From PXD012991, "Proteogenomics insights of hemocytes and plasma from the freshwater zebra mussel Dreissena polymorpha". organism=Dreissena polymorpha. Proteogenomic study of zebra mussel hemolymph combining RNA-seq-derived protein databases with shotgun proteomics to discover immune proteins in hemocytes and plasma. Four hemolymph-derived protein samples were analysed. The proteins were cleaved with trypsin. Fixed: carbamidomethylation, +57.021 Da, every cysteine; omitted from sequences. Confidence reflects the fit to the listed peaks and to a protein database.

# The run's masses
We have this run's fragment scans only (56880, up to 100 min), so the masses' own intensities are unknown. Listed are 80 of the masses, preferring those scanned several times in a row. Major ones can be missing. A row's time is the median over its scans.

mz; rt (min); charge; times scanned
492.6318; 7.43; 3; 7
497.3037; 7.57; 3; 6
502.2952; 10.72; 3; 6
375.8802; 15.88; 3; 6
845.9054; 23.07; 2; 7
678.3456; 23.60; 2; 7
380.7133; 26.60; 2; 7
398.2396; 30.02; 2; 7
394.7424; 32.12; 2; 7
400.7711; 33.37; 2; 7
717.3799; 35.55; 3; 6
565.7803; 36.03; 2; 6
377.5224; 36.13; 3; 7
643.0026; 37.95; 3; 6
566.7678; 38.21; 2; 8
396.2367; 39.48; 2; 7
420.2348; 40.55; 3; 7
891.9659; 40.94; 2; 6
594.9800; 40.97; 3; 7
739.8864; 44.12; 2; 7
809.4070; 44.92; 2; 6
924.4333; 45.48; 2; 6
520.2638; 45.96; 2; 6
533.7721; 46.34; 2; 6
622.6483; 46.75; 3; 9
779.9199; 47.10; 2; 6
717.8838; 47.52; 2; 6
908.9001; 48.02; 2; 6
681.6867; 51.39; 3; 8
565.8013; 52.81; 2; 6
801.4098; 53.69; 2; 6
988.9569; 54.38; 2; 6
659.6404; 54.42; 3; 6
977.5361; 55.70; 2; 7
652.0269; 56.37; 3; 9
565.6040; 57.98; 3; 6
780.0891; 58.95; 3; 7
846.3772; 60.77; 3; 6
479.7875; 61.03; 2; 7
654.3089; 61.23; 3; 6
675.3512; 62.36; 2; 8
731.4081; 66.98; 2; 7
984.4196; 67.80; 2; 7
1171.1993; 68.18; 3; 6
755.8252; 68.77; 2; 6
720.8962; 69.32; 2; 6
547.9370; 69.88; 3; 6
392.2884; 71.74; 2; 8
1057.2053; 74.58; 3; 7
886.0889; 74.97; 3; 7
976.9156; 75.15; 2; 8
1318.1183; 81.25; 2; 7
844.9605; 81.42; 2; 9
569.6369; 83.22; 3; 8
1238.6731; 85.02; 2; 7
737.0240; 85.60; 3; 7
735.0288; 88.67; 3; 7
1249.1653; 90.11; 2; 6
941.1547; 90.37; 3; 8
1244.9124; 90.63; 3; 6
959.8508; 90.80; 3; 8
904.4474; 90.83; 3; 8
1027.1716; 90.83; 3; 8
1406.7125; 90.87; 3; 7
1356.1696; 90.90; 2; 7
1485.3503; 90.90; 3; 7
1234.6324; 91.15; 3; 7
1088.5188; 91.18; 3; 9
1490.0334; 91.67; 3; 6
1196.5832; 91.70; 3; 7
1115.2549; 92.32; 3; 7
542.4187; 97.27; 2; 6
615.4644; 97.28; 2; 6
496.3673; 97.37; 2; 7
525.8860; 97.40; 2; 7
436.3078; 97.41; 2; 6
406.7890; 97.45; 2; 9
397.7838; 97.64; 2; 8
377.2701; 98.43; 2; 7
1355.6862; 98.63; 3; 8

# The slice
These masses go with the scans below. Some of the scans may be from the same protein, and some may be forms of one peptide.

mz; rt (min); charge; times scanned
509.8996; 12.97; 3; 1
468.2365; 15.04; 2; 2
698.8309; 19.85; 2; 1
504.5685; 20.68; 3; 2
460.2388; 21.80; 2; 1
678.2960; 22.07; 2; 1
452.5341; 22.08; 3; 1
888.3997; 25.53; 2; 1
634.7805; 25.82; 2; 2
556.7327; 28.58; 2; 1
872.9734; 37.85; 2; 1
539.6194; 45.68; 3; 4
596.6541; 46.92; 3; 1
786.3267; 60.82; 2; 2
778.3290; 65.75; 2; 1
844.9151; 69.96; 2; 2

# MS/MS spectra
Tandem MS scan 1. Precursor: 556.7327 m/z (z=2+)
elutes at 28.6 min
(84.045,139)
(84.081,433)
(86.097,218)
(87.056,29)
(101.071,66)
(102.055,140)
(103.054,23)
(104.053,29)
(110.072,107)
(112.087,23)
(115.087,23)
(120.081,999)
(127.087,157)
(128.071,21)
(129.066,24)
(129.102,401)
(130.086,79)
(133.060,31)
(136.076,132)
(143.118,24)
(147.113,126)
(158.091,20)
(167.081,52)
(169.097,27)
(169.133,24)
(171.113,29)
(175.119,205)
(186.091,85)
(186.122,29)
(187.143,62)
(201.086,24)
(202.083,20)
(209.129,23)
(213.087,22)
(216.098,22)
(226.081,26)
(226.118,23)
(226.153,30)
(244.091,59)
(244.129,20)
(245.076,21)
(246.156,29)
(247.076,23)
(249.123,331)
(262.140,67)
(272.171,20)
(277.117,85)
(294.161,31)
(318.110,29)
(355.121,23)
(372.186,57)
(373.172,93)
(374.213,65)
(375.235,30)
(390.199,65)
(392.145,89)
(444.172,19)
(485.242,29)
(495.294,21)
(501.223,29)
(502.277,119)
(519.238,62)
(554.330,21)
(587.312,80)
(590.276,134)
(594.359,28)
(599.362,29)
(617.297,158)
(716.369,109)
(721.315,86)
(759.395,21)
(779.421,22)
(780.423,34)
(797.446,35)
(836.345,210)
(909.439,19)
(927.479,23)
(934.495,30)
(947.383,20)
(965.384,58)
Marked peaks: [(84.05, "immonium E-H2O"), (84.08, "immonium K-NH3"), (101.07, "immonium Q"), (102.06, "immonium E"), (104.05, "immonium M"), (120.08, "immonium F"), (129.10, "y1-H2O"), (130.09, "y1-NH3"), (147.11, "y1"), (201.09, "AE internal"), (216.10, "QD-CO internal"), (244.09, "QD internal"), (244.13, "y2-H2O"), (245.08, "ED internal"), (247.08, "DM internal"), (249.12, "a2"), (262.14, "y2"), (277.12, "b2"), (318.11, "DMA internal"), (372.19, "y3-H2O"), (373.17, "y3-NH3"), (390.20, "y3"), (392.15, "b3"), (444.17, "AEQD internal"), (501.22, "y4-H2O"), (519.24, "y4"), (590.28, "y5"), (721.32, "y6"), (836.35, "y7"), (947.38, "y8-H2O"), (965.38, "y8")]
Top candidate: FEDMAEQDK, high, 99%
Source protein: HMG box domain-containing protein (DPMN_112028, A0A9D4QPJ6)

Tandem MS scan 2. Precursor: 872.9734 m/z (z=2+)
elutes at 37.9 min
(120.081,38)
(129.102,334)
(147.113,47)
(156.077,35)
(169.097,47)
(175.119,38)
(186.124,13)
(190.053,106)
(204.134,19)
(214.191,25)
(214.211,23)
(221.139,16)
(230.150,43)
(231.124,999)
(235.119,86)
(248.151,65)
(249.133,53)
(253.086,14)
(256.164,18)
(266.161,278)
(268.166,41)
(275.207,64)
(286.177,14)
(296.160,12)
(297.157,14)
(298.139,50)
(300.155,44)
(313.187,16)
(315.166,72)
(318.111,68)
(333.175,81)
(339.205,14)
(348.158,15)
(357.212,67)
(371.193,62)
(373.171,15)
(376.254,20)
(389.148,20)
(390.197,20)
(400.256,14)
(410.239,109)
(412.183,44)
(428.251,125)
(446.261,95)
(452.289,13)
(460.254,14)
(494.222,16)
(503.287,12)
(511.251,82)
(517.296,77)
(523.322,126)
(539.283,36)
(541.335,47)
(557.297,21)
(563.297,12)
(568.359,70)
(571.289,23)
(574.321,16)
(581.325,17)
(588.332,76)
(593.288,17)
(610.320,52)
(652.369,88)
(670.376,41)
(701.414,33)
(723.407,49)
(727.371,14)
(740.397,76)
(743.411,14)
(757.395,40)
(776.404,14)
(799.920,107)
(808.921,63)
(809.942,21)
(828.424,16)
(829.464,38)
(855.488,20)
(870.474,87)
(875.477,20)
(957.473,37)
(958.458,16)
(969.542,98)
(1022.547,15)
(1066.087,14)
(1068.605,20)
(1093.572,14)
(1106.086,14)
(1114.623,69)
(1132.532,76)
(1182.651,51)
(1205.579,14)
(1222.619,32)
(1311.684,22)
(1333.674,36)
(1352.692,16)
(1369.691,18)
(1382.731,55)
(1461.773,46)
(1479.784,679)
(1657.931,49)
Marked peaks: [(120.08, "immonium F"), (129.10, "y1-H2O"), (147.11, "y1"), (248.15, "b2-H2O"), (249.13, "b2-NH3"), (266.16, "b2"), (275.21, "y2"), (298.14, "PAE internal"), (313.19, "NVV internal"), (348.16, "FAE internal"), (376.25, "y3"), (412.18, "PAEN internal"), (460.25, "NVVF internal"), (511.25, "PAENV internal"), (523.32, "y4"), (563.30, "b5"), (610.32, "PAENVV internal"), (652.37, "y5"), (723.41, "y6"), (740.40, "y13^2"), (776.40, "b7"), (799.92, "b14^2"), (808.92, "y14^2"), (870.47, "y7"), (875.48, "b8"), (969.54, "y8"), (1022.55, "b9"), (1068.61, "y9"), (1093.57, "b10"), (1182.65, "y10"), (1205.58, "b11-NH3"), (1222.62, "b11"), (1311.68, "y11"), (1369.69, "b12"), (1382.73, "y12"), (1461.77, "y13-H2O"), (1479.78, "y13")]
Top candidate: KHPAENVVFAEFTKK, high, 99%
Source protein: HMG box domain-containing protein (DPMN_112028, A0A9D4QPJ6)

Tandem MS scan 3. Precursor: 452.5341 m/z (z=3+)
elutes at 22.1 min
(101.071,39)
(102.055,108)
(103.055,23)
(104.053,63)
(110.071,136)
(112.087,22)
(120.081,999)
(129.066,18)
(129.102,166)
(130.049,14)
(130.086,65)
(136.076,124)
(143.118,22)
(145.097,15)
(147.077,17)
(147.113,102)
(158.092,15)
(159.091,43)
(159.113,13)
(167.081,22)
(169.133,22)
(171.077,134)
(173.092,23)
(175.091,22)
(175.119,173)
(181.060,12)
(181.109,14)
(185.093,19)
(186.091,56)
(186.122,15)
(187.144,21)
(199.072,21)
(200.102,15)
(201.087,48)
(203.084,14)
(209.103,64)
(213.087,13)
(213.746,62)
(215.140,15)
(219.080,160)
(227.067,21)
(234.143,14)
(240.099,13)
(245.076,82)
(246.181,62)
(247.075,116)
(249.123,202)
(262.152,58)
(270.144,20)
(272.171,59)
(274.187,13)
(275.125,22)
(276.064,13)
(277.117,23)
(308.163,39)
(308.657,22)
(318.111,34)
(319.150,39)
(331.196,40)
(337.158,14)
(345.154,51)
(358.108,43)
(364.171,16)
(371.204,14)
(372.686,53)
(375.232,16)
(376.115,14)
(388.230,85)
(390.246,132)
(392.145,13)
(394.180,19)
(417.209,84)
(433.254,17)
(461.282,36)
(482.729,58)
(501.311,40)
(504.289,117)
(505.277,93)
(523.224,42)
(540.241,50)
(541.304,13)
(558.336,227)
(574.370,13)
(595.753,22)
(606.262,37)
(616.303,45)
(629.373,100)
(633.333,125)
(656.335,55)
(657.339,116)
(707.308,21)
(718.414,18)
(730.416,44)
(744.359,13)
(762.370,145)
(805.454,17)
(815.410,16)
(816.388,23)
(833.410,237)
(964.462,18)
Against scan 1, the neutral mass is about 243.13 Da heavier. Recurring here: that scan's b2 and b3. Moved by the same mass: scan 1's y1 to 390.25 (y3 here), y2 to 505.28 (y4 here), y3 to 633.33 (y5 here), y4 to 762.37 (y6 here), y5 to 833.41 (y7 here).
Marked peaks: [(101.07, "immonium Q"), (102.06, "immonium E"), (104.05, "immonium M"), (112.09, "immonium R-NH3"), (120.08, "immonium F"), (158.09, "y1-NH3"), (173.09, "AE-CO internal"), (175.09, "MA-CO internal"), (175.12, "y1"), (201.09, "AE internal"), (203.08, "MA internal"), (219.08, "DM-CO internal"), (227.07, "ED-H2O internal"), (245.08, "ED internal"), (247.08, "DM internal"), (249.12, "a2"), (262.15, "y2"), (277.12, "b2"), (308.16, "y5-H2O^2"), (308.66, "y5-NH3^2"), (318.11, "DMA internal"), (358.11, "EDM-H2O internal"), (372.69, "y6-H2O^2"), (376.12, "EDM internal"), (390.25, "y3"), (392.15, "b3"), (417.21, "y7^2"), (482.73, "y8^2"), (505.28, "y4"), (540.24, "y9^2"), (595.75, "y10-H2O^2"), (616.30, "y5-NH3"), (633.33, "y5"), (744.36, "y6-H2O"), (762.37, "y6"), (815.41, "y7-H2O"), (816.39, "y7-NH3"), (833.41, "y7"), (964.46, "y8")]
Top candidate: FEDMAEQDKSR, high, 99%
Source protein: HMG box domain-containing protein (DPMN_112028, A0A9D4QPJ6)
Likely interfering peptide: HAQGETTAGINVR, 3+, precursor 451.90. Ions: b2 209.10, y2 274.19, y3 388.23, b4 394.18, y4 501.31, b5 523.22, y5 558.34, y6 629.37, y7 730.42

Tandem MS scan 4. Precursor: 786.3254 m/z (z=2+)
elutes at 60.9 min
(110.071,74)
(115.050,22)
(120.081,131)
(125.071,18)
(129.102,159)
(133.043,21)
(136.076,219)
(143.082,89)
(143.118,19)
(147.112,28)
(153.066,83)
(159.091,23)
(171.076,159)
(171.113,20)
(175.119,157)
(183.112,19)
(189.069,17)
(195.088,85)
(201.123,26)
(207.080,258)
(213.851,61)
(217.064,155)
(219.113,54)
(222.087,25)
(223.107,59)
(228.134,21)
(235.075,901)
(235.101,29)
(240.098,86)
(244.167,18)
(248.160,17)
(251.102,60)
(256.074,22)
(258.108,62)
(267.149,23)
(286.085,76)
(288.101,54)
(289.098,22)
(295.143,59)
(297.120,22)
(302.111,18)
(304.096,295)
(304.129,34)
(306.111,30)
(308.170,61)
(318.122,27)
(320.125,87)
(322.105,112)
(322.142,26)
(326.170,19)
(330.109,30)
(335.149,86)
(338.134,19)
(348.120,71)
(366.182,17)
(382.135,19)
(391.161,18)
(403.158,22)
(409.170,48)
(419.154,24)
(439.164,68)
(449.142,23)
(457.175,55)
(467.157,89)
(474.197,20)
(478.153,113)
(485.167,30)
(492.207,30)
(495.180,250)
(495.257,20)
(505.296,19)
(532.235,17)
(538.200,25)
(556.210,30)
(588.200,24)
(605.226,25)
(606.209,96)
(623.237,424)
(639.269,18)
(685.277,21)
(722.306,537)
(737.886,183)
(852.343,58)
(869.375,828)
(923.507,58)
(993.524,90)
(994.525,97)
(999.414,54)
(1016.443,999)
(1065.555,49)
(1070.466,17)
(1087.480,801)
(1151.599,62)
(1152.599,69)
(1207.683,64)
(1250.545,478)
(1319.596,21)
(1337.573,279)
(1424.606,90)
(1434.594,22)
Marked peaks: [(120.08, "immonium F"), (133.04, "immonium C(cam)"), (136.08, "immonium Y"), (171.08, "b2-CH4SO"), (175.12, "y1"), (207.08, "a2"), (217.06, "b2-H2O"), (219.11, "AF internal"), (223.11, "SY-CO internal"), (228.13, "VQ internal"), (235.08, "b2"), (251.10, "SY internal"), (258.11, "b3-CH4SO"), (267.15, "FF-CO internal"), (289.10, "QC internal"), (295.14, "FF internal"), (304.10, "b3-H2O"), (318.12, "y2-NH3"), (320.13, "SSY-H2O internal"), (322.11, "b3"), (335.15, "y2"), (338.13, "SSY internal"), (366.18, "AFF internal"), (409.17, "SSYA internal"), (457.18, "a4"), (467.16, "b4-H2O"), (478.15, "y3-NH3"), (485.17, "b4"), (492.21, "b5-CH4SO"), (495.18, "y3"), (538.20, "b5-H2O"), (556.21, "b5"), (605.23, "y4-H2O"), (606.21, "y4-NH3"), (623.24, "y4"), (722.31, "y5"), (852.34, "y6-NH3"), (869.38, "y6"), (999.41, "y7-NH3"), (1016.44, "y7"), (1087.48, "y8"), (1250.55, "y9"), (1337.57, "y10"), (1424.61, "y11")]
Top candidate: M[Oxidation]SSYAFFVQCCR, high, 99%
Source protein: HMG box domain-containing protein (DPMN_112028, A0A9D4QPJ6)

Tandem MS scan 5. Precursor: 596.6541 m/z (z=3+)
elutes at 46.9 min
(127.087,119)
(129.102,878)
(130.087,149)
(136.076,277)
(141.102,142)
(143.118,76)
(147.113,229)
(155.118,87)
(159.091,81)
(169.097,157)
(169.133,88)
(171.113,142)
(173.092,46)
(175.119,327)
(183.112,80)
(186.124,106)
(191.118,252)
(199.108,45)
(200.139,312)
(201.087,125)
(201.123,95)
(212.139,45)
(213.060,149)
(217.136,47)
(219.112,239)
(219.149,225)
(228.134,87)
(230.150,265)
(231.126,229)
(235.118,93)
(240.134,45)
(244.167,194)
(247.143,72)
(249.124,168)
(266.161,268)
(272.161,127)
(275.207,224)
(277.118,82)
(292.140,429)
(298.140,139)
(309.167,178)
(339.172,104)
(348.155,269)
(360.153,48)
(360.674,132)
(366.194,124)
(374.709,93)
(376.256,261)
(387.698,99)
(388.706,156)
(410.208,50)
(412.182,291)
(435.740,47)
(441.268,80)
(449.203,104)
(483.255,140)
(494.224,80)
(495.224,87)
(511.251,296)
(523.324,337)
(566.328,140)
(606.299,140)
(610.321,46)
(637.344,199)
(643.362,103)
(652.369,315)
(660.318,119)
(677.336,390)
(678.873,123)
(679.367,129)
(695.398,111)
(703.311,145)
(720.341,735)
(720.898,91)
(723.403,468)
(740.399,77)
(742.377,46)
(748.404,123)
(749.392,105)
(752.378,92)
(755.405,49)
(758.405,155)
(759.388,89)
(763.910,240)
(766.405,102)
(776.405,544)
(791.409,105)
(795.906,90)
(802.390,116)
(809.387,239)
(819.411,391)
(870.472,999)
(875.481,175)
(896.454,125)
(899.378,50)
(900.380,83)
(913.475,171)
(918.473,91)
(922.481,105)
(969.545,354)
Against scan 2, this peptide measures about 43.01 Da heavier. The peaks in common include that scan's y2, y3, y4, y5, y6, y7, y8 and y13^2. Moved by the same mass: scan 2's b2 to 309.17, b5 to 606.30, b7 to 819.41, b8 to 918.47.
Marked peaks: [(129.10, "y1-H2O"), (130.09, "y1-NH3"), (147.11, "y1"), (275.21, "y2"), (292.14, "b2-NH3"), (298.14, "PAE internal"), (309.17, "b2"), (348.16, "FAE internal"), (360.67, "b6^2"), (376.26, "y3"), (410.21, "b7^2"), (412.18, "PAEN internal"), (435.74, "y7^2"), (449.20, "AEFT internal"), (495.22, "FAEF internal"), (511.25, "PAENV internal"), (523.32, "y4"), (606.30, "b5"), (610.32, "PAENVV internal"), (652.37, "y5"), (703.31, "b6-NH3"), (720.34, "b6"), (723.40, "y6"), (740.40, "y13^2"), (802.39, "b7-NH3"), (819.41, "b7"), (870.47, "y7"), (918.47, "b8"), (969.55, "y8")]
Top candidate: K[Carbamyl]HPAENVVFAEFTKK, fairly high, 85% or other, very low, 15%
Source protein: HMG box domain-containing protein (DPMN_112028, A0A9D4QPJ6)

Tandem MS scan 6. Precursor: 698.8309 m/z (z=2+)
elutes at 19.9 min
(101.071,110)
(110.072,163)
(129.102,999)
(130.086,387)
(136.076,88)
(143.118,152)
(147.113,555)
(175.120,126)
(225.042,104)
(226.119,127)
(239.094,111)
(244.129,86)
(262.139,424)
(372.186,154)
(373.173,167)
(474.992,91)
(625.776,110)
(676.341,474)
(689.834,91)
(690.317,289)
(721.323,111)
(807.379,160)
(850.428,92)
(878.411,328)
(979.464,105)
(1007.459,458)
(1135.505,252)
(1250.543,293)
Relative to scan 1, the neutral mass is about 284.20 Da heavier. The peaks in common include that scan's y1, y2 and y6. Moved by the same mass: scan 1's b3 to 676.34 (b5 here).
Marked peaks: [(101.07, "immonium Q"), (129.10, "y1-H2O"), (130.09, "y1-NH3"), (147.11, "y1"), (244.13, "y2-H2O"), (262.14, "y2"), (372.19, "y3-H2O"), (373.17, "y3-NH3"), (625.78, "b10^2"), (676.34, "b5"), (690.32, "prec-NH3^2"), (721.32, "y6"), (807.38, "b6"), (878.41, "b7"), (979.46, "a8"), (1007.46, "b8"), (1250.54, "b10")]
Top candidate: KRFEDMAEQDK, high, 99%
Source protein: HMG box domain-containing protein (DPMN_112028, A0A9D4QPJ6)

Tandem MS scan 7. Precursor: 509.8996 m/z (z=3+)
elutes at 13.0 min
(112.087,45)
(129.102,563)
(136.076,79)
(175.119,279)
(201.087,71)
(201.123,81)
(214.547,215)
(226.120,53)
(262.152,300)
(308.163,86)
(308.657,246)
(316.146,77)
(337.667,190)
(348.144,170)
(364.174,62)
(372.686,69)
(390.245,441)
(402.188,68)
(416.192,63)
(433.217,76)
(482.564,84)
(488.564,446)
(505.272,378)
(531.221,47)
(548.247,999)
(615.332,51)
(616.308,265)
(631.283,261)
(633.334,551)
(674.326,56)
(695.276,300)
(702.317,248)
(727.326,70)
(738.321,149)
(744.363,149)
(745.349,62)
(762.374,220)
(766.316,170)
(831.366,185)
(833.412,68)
Relative to scan 3, this peptide measures about 172.10 Da heavier. The peaks in common include that scan's y1, y2, y3, y4, y5, y6 and y7.
Marked peaks: [(112.09, "immonium R-NH3"), (175.12, "y1"), (201.09, "AE internal"), (262.15, "y2"), (308.16, "y5-H2O^2"), (308.66, "y5-NH3^2"), (348.14, "b5^2"), (372.69, "y6-H2O^2"), (390.25, "y3"), (416.19, "b3-NH3"), (433.22, "b3"), (488.56, "prec-CH4SO^3"), (505.27, "y4"), (531.22, "b4-NH3"), (548.25, "b4"), (616.31, "y5-NH3"), (631.28, "b5-CH4SO"), (633.33, "y5"), (695.28, "b5"), (702.32, "b6-CH4SO"), (738.32, "a6"), (744.36, "y6-H2O"), (745.35, "y6-NH3"), (762.37, "y6"), (766.32, "b6"), (831.37, "b7-CH4SO"), (833.41, "y7")]
Top candidate: RFEDM[Oxidation]AEQDKSR, high, 99%
Source protein: HMG box domain-containing protein (DPMN_112028, A0A9D4QPJ6)

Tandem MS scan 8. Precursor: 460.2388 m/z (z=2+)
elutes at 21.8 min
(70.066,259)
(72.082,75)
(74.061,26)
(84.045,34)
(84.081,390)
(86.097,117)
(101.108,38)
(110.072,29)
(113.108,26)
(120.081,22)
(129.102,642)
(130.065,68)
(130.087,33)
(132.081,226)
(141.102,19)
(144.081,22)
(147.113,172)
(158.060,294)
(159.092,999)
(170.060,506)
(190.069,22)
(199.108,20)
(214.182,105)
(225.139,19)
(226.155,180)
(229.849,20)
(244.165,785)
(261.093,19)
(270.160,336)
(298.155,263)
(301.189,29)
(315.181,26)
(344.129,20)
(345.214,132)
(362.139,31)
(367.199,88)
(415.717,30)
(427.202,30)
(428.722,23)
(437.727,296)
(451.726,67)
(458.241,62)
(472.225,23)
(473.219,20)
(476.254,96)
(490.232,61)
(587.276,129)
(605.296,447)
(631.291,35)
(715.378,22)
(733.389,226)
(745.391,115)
Marked peaks: [(70.07, "immonium P"), (74.06, "immonium T"), (84.05, "immonium E-H2O"), (84.08, "immonium K-NH3"), (101.11, "immonium K"), (129.10, "y1-H2O"), (130.09, "y1-NH3"), (147.11, "y1"), (159.09, "immonium W"), (199.11, "TP internal"), (226.16, "y2-H2O"), (244.17, "y2"), (298.16, "b2-NH3"), (315.18, "b2"), (344.13, "EMT-H2O internal"), (345.21, "y3"), (362.14, "EMT internal"), (367.20, "y6^2"), (427.20, "b3-NH3"), (451.73, "prec-NH3^2"), (458.24, "y4-H2O"), (476.25, "y4"), (490.23, "KEMT internal"), (605.30, "y5"), (715.38, "y6-H2O"), (733.39, "y6")]
Top candidate: WKEMTPK, high, 99%
Source protein: HMG box domain-containing protein (DPMN_112028, A0A9D4QPJ6)

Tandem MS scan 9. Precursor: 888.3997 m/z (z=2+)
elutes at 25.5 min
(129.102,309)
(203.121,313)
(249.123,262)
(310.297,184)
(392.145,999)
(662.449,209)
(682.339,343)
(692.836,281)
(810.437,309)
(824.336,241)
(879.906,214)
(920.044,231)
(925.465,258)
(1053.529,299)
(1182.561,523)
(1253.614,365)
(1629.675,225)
Compared with scan 3, this peptide measures about 420.20 Da heavier. Shared peaks include scan 3's b3. Shifted by that mass: scan 3's y3 to 810.44 (y6 here), y4 to 925.47 (y7 here), y5 to 1053.53 (y8 here), y6 to 1182.56 (y9 here), y7 to 1253.61 (y10 here).
Marked peaks: [(129.10, "y1-H2O"), (249.12, "a2"), (392.15, "b3"), (682.34, "y5"), (692.84, "y11^2"), (810.44, "y6"), (925.47, "y7"), (1053.53, "y8"), (1182.56, "y9"), (1253.61, "y10"), (1629.68, "b13")]
Top candidate: FEDMAEQDKSRYEK, high, 99%
Source protein: HMG box domain-containing protein (DPMN_112028, A0A9D4QPJ6)

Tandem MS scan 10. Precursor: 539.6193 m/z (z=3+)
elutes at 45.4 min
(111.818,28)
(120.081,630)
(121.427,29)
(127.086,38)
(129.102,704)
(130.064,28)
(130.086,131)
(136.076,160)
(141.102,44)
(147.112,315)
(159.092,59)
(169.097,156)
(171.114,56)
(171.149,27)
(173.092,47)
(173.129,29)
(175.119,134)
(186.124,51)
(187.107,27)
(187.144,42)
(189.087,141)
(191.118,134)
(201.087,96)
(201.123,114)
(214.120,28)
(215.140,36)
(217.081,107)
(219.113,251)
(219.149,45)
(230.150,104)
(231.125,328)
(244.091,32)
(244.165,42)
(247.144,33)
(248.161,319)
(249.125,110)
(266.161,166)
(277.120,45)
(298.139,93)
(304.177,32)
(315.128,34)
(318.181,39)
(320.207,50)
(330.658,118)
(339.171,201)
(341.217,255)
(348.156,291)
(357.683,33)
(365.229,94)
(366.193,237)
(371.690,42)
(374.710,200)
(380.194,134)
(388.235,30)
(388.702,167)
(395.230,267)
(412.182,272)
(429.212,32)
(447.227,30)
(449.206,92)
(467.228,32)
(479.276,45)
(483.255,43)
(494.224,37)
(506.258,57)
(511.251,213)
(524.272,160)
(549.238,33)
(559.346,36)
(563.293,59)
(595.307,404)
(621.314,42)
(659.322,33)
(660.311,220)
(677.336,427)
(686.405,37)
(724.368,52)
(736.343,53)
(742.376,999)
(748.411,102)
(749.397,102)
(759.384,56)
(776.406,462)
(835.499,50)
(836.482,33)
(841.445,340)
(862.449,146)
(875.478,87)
Against scan 2, this peptide measures about 128.10 Da lighter. Recurring here: that scan's b2, b5, b7, b8 and y1. Shifted by that mass: that scan's y3 to 248.16 (y2 here), y4 to 395.23 (y3 here), y5 to 524.27 (y4 here), y6 to 595.31 (y5 here), y7 to 742.38 (y6 here).
Marked peaks: [(120.08, "immonium F"), (129.10, "y1-H2O"), (130.09, "y1-NH3"), (141.10, "PA-CO internal"), (147.11, "y1"), (169.10, "PA internal"), (173.09, "AE-CO internal"), (186.12, "NV-CO internal"), (191.12, "FA-CO internal"), (201.09, "AE internal"), (214.12, "NV internal"), (219.11, "FA internal"), (219.15, "VF-CO internal"), (230.15, "y2-H2O"), (244.09, "EN internal"), (247.14, "VF internal"), (248.16, "y2"), (249.13, "FT internal"), (266.16, "b2"), (277.12, "EF internal"), (298.14, "PAE internal"), (315.13, "AEN internal"), (318.18, "VFA internal"), (330.66, "b6-NH3^2"), (339.17, "b6^2"), (348.16, "FAE internal"), (371.69, "y6^2"), (380.19, "b7-NH3^2"), (388.70, "b7^2"), (395.23, "y3"), (412.18, "PAEN internal"), (447.23, "VFAE internal"), (506.26, "y4-H2O"), (511.25, "PAENV internal"), (524.27, "y4"), (563.29, "b5"), (595.31, "y5"), (659.32, "b6-H2O"), (660.31, "b6-NH3"), (677.34, "b6"), (724.37, "y6-H2O"), (742.38, "y6"), (748.41, "a7"), (759.38, "b7-NH3"), (776.41, "b7"), (841.45, "y7"), (875.48, "b8")]
Top candidate: KHPAENVVFAEFTK, high, 99%
Source protein: HMG box domain-containing protein (DPMN_112028, A0A9D4QPJ6)

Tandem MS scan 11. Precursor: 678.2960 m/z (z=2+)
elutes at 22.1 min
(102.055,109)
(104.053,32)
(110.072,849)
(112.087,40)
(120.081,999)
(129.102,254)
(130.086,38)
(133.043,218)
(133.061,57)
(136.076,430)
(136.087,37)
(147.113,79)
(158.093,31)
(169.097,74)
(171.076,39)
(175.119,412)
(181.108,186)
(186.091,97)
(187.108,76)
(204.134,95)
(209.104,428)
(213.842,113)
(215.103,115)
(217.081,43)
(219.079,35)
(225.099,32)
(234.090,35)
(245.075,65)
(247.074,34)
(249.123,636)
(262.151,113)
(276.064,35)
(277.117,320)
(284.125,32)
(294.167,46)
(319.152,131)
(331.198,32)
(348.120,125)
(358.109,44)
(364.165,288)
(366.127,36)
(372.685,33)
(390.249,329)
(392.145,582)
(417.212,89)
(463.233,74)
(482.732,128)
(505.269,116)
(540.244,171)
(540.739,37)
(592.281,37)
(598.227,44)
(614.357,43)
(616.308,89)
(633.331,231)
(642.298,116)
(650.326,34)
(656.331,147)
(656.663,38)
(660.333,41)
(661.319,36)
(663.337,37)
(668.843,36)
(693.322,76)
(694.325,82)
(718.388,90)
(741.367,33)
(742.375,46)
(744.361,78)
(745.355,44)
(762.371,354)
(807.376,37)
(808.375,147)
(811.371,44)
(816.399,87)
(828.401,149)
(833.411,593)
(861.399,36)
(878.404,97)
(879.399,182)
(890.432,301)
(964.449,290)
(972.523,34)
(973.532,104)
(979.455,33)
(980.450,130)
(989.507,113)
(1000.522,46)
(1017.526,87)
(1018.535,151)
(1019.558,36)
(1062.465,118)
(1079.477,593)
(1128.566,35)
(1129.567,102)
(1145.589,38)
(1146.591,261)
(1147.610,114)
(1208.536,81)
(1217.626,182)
Same neutral mass as scan 3, in a different charge state and at about the same time. Recurring here: scan 3's y4, y5, y6, y7, y7^2, y8, y8^2 and y9^2.
Marked peaks: [(102.06, "immonium E"), (104.05, "immonium M"), (112.09, "immonium R-NH3"), (120.08, "immonium F"), (158.09, "y1-NH3"), (175.12, "y1"), (217.08, "ED-CO internal"), (219.08, "DM-CO internal"), (245.08, "ED internal"), (247.07, "DM internal"), (249.12, "a2"), (262.15, "y2"), (277.12, "b2"), (372.69, "y6-H2O^2"), (390.25, "y3"), (392.15, "b3"), (417.21, "y7^2"), (482.73, "y8^2"), (505.27, "y4"), (540.24, "y9^2"), (616.31, "y5-NH3"), (633.33, "y5"), (744.36, "y6-H2O"), (745.36, "y6-NH3"), (762.37, "y6"), (816.40, "y7-NH3"), (833.41, "y7"), (964.45, "y8"), (1062.47, "y9-NH3"), (1079.48, "y9"), (1208.54, "y10")]
Top candidate: FEDMAEQDKSR, high, 99%
Source protein: HMG box domain-containing protein (DPMN_112028, A0A9D4QPJ6)
Likely interfering peptide: VDCTANTEVCGK, 2+, precursor 677.29. Ions: y1 147.11, y2 204.13, b2 215.10, y3 364.17, y4 463.23, y6 693.32, y8 878.40, y9 979.46

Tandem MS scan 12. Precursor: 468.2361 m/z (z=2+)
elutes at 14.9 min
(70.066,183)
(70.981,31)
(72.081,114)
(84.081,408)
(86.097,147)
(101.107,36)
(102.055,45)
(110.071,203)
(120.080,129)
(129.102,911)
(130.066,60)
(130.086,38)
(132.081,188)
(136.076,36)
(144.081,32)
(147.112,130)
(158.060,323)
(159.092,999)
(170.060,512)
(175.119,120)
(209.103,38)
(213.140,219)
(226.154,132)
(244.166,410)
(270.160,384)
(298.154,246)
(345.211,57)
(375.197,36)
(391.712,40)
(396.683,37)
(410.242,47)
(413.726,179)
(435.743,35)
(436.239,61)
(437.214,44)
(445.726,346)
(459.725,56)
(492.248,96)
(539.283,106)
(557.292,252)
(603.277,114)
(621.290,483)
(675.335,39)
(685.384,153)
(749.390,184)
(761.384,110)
Compared with scan 8, this peptide measures about 15.99 Da heavier. The peaks in common include scan 8's y1, y2 and y3. Shifted by that mass, divided by the ion's charge: that scan's y4 to 492.25, y5 to 621.29, y6 to 749.39, y6^2 to 375.20.
Marked peaks: [(70.07, "immonium P"), (84.08, "immonium K-NH3"), (101.11, "immonium K"), (102.06, "immonium E"), (129.10, "y1-H2O"), (130.09, "y1-NH3"), (147.11, "y1"), (159.09, "immonium W"), (226.15, "y2-H2O"), (244.17, "y2"), (298.15, "b2-NH3"), (345.21, "y3"), (375.20, "y6^2"), (436.24, "prec-CH4SO^2"), (459.73, "prec-NH3^2"), (492.25, "y4"), (557.29, "y5-CH4SO"), (603.28, "y5-H2O"), (621.29, "y5"), (685.38, "y6-CH4SO"), (749.39, "y6")]
Top candidate: WKEM[Oxidation]TPK, high, 99%
Source protein: HMG box domain-containing protein (DPMN_112028, A0A9D4QPJ6)

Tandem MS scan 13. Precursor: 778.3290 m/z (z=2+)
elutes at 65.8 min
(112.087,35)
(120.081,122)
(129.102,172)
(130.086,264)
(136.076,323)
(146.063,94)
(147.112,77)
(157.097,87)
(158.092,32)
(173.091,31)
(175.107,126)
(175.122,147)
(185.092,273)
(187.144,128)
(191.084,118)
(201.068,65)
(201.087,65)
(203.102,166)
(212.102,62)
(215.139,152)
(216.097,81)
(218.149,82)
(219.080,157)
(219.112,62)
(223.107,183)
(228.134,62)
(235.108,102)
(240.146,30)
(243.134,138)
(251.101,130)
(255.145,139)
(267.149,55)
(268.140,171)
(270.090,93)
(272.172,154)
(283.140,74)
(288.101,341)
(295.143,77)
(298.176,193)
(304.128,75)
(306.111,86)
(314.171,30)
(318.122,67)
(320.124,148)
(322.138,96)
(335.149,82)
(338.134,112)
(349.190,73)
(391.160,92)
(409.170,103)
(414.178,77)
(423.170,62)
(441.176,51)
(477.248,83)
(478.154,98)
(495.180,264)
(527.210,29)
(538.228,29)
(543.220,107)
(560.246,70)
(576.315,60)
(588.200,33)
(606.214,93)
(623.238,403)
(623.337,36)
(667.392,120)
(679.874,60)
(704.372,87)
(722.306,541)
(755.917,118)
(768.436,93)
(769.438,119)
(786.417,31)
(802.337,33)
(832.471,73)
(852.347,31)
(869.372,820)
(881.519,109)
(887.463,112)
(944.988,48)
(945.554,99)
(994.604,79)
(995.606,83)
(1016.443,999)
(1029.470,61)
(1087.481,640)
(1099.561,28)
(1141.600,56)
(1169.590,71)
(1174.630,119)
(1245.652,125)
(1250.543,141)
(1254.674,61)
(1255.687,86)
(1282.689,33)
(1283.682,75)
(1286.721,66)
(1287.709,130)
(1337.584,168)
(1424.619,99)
Against scan 4, this peptide measures about 15.99 Da lighter. The peaks in common include that scan's y4, y5, y6, y7, y8, y9, y10 and y11. Shifted by that mass: scan 4's b2 to 219.08, b3 to 306.11.
Marked peaks: [(112.09, "immonium R-NH3"), (120.08, "immonium F"), (136.08, "immonium Y"), (158.09, "y1-NH3"), (191.08, "a2"), (201.07, "b2-H2O"), (219.08, "b2"), (219.11, "AF internal"), (223.11, "SY-CO internal"), (228.13, "VQ internal"), (235.11, "YA internal"), (251.10, "SY internal"), (267.15, "FF-CO internal"), (288.10, "b3-H2O"), (295.14, "FF internal"), (304.13, "SYA-H2O internal"), (306.11, "b3"), (318.12, "y2-NH3"), (320.12, "SSY-H2O internal"), (322.14, "SYA internal"), (335.15, "y2"), (338.13, "SSY internal"), (409.17, "SSYA internal"), (478.15, "y3-NH3"), (495.18, "y3"), (606.21, "y4-NH3"), (623.24, "y4"), (722.31, "y5"), (852.35, "y6-NH3"), (869.37, "y6"), (1016.44, "y7"), (1087.48, "y8"), (1250.54, "y9"), (1337.58, "y10"), (1424.62, "y11")]
Top candidate: MSSYAFFVQCCR, high, 99%
Source protein: HMG box domain-containing protein (DPMN_112028, A0A9D4QPJ6)
Likely interfering peptide: TTLEAENTDLANDLKQVQMAK, 3+, precursor 778.39. Ions: y1 147.11, b2 203.10, y2 218.15, y3 349.19, y4 477.25, y5 576.32, y6 704.37, y7 832.47, y8 945.55, y10 1174.63

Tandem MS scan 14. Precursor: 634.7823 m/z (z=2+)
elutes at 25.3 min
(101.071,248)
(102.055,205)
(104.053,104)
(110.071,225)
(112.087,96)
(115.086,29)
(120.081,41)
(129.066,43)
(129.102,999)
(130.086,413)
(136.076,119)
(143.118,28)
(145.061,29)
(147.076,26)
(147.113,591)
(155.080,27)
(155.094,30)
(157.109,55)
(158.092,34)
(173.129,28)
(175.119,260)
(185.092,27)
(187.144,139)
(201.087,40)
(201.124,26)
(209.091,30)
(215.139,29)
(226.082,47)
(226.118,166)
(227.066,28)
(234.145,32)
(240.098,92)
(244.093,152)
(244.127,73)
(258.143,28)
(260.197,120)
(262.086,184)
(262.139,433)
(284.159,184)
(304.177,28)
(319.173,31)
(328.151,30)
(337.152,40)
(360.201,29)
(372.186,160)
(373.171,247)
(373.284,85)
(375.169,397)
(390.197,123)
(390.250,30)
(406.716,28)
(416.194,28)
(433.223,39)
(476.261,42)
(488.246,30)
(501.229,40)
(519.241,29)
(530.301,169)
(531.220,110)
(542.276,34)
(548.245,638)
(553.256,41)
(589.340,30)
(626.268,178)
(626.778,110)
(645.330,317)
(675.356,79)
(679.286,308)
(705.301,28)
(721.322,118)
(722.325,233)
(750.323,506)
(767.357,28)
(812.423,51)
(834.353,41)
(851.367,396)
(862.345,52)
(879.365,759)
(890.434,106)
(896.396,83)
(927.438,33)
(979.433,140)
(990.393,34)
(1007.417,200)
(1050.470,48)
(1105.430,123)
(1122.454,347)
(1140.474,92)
Relative to scan 6, the neutral mass is about 128.10 Da lighter. The peaks in common include scan 6's y1, y2 and y6. Moved by the same mass: that scan's b5 to 548.25 (b4 here), b6 to 679.29 (b5 here), b7 to 750.32 (b6 here), b8 to 879.37 (b7 here), b10 to 1122.45 (b9 here).
Marked peaks: [(101.07, "immonium Q"), (102.06, "immonium E"), (104.05, "immonium M"), (112.09, "immonium R-NH3"), (120.08, "immonium F"), (129.10, "y1-H2O"), (130.09, "y1-NH3"), (147.11, "y1"), (201.09, "AE internal"), (244.09, "QD internal"), (244.13, "y2-H2O"), (262.14, "y2"), (304.18, "b2"), (372.19, "y3-H2O"), (373.17, "y3-NH3"), (390.20, "y3"), (416.19, "b3-NH3"), (433.22, "b3"), (501.23, "y4-H2O"), (519.24, "y4"), (531.22, "b4-NH3"), (548.25, "b4"), (626.27, "prec-NH3^2"), (679.29, "b5"), (721.32, "y6"), (722.33, "a6"), (750.32, "b6"), (851.37, "a7"), (862.35, "b7-NH3"), (879.37, "b7"), (979.43, "a8"), (990.39, "b8-NH3"), (1007.42, "b8"), (1105.43, "b9-NH3"), (1122.45, "b9")]
Top candidate: RFEDMAEQDK, high, 99%
Source protein: HMG box domain-containing protein (DPMN_112028, A0A9D4QPJ6)

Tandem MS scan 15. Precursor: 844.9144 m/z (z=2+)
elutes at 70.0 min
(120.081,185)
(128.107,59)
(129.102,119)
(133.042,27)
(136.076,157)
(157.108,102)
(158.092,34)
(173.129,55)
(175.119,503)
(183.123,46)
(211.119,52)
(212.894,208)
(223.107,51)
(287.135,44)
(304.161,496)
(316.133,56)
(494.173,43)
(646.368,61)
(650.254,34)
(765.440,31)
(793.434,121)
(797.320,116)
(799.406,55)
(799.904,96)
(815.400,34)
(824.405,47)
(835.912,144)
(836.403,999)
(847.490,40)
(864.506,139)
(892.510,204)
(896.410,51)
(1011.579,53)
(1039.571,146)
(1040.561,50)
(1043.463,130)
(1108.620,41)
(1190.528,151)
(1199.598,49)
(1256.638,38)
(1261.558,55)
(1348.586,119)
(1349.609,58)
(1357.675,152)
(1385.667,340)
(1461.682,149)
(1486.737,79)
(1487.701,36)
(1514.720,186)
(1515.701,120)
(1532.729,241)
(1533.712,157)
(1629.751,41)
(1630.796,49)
Marked peaks: [(120.08, "immonium F"), (133.04, "immonium C(cam)"), (157.11, "y1-H2O"), (158.09, "y1-NH3"), (175.12, "y1"), (211.12, "b2-NH3"), (287.14, "y2-NH3"), (304.16, "y2"), (494.17, "FCGE internal"), (646.37, "b6"), (650.25, "y5"), (765.44, "a7"), (793.43, "b7"), (797.32, "y6"), (835.91, "prec-H2O^2"), (836.40, "prec-NH3^2"), (864.51, "a8"), (892.51, "b8"), (1011.58, "a9"), (1039.57, "b9"), (1043.46, "y8"), (1190.53, "y9"), (1199.60, "b10"), (1256.64, "b11"), (1261.56, "y10"), (1348.59, "y11"), (1357.68, "a12"), (1385.67, "b12"), (1461.68, "y12"), (1514.72, "b13"), (1515.70, "y13-NH3"), (1532.73, "y13")]
Top candidate: RALSAFFVFCGEER, high, 99%
Source protein: HMG box domain-containing protein (DPMN_112028, A0A9D4QPJ6)

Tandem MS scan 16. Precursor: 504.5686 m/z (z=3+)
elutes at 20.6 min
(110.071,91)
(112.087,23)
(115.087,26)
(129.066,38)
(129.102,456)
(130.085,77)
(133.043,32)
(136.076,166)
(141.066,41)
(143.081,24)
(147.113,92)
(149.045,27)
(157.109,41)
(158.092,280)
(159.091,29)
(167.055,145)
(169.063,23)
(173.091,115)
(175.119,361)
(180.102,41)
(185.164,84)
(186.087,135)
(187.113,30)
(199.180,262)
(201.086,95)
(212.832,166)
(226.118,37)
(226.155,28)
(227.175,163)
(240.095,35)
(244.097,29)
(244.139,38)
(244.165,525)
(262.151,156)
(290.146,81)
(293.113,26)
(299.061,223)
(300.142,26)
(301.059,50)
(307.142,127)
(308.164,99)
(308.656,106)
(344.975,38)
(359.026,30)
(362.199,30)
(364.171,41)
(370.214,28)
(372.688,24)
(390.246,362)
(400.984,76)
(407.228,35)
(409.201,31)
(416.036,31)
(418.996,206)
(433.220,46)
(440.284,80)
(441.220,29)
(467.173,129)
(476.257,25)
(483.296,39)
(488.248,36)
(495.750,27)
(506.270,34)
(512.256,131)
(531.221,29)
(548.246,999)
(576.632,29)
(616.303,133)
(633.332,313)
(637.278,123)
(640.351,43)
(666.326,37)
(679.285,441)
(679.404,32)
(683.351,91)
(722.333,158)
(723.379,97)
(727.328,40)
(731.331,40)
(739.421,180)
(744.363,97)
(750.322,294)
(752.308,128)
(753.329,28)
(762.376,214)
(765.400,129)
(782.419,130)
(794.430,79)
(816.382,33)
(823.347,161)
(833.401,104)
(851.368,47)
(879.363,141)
Against scan 7, this peptide measures about 15.99 Da lighter. Recurring here: that scan's b3, b4, y1, y2, y3, y5, y6 and y7. Shifted by that mass: scan 7's b5 to 679.29, b6 to 750.32.
Marked peaks: [(112.09, "immonium R-NH3"), (157.11, "y1-H2O"), (158.09, "y1-NH3"), (173.09, "AE-CO internal"), (175.12, "y1"), (187.11, "y3-NH3^2"), (201.09, "AE internal"), (244.14, "y2-H2O"), (262.15, "y2"), (308.16, "y5-H2O^2"), (308.66, "y5-NH3^2"), (372.69, "y6-H2O^2"), (390.25, "y3"), (433.22, "b3"), (488.25, "y4-NH3"), (531.22, "b4-NH3"), (548.25, "b4"), (616.30, "y5-NH3"), (633.33, "y5"), (679.29, "b5"), (722.33, "a6"), (744.36, "y6-H2O"), (750.32, "b6"), (762.38, "y6"), (816.38, "y7-NH3"), (833.40, "y7"), (851.37, "a7"), (879.36, "b7")]
Top candidate: RFEDMAEQDKSR, high, 99%
Source protein: HMG box domain-containing protein (DPMN_112028, A0A9D4QPJ6)

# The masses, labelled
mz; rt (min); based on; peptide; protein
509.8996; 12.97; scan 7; RFEDM[Oxidation]AEQDKSR; HMG box domain-containing protein (A0A9D4QPJ6)
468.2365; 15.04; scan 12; WKEM[Oxidation]TPK; HMG box domain-containing protein (A0A9D4QPJ6)
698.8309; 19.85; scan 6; KRFEDMAEQDK; HMG box domain-containing protein (A0A9D4QPJ6)
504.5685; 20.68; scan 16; RFEDMAEQDKSR; HMG box domain-containing protein (A0A9D4QPJ6)
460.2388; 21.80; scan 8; WKEMTPK; HMG box domain-containing protein (A0A9D4QPJ6)
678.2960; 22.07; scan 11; FEDMAEQDKSR; HMG box domain-containing protein (A0A9D4QPJ6)
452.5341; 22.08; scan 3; FEDMAEQDKSR; HMG box domain-containing protein (A0A9D4QPJ6)
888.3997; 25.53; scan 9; FEDMAEQDKSRYEK; HMG box domain-containing protein (A0A9D4QPJ6)
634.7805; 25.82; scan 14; RFEDMAEQDK; HMG box domain-containing protein (A0A9D4QPJ6)
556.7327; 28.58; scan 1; FEDMAEQDK; HMG box domain-containing protein (A0A9D4QPJ6)
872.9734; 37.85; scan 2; KHPAENVVFAEFTKK; HMG box domain-containing protein (A0A9D4QPJ6)
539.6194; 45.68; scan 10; KHPAENVVFAEFTK; HMG box domain-containing protein (A0A9D4QPJ6)
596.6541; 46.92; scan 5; K[Carbamyl]HPAENVVFAEFTKK; HMG box domain-containing protein (A0A9D4QPJ6)
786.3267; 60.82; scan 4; M[Oxidation]SSYAFFVQCCR; HMG box domain-containing protein (A0A9D4QPJ6)
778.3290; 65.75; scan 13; MSSYAFFVQCCR; HMG box domain-containing protein (A0A9D4QPJ6)
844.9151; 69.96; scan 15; RALSAFFVFCGEER; HMG box domain-containing protein (A0A9D4QPJ6)

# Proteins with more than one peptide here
- Scans 1, 2, 3, 4, 5, 6, 7, 8, 9, 10, 11, 12, 13, 14, 15 and 16: 11 peptides of HMG box domain-containing protein (DPMN_112028, A0A9D4QPJ6). These scans cover residues 12-23, 29-43, 48-54, 57-72 and 99-112 of its 205 residues.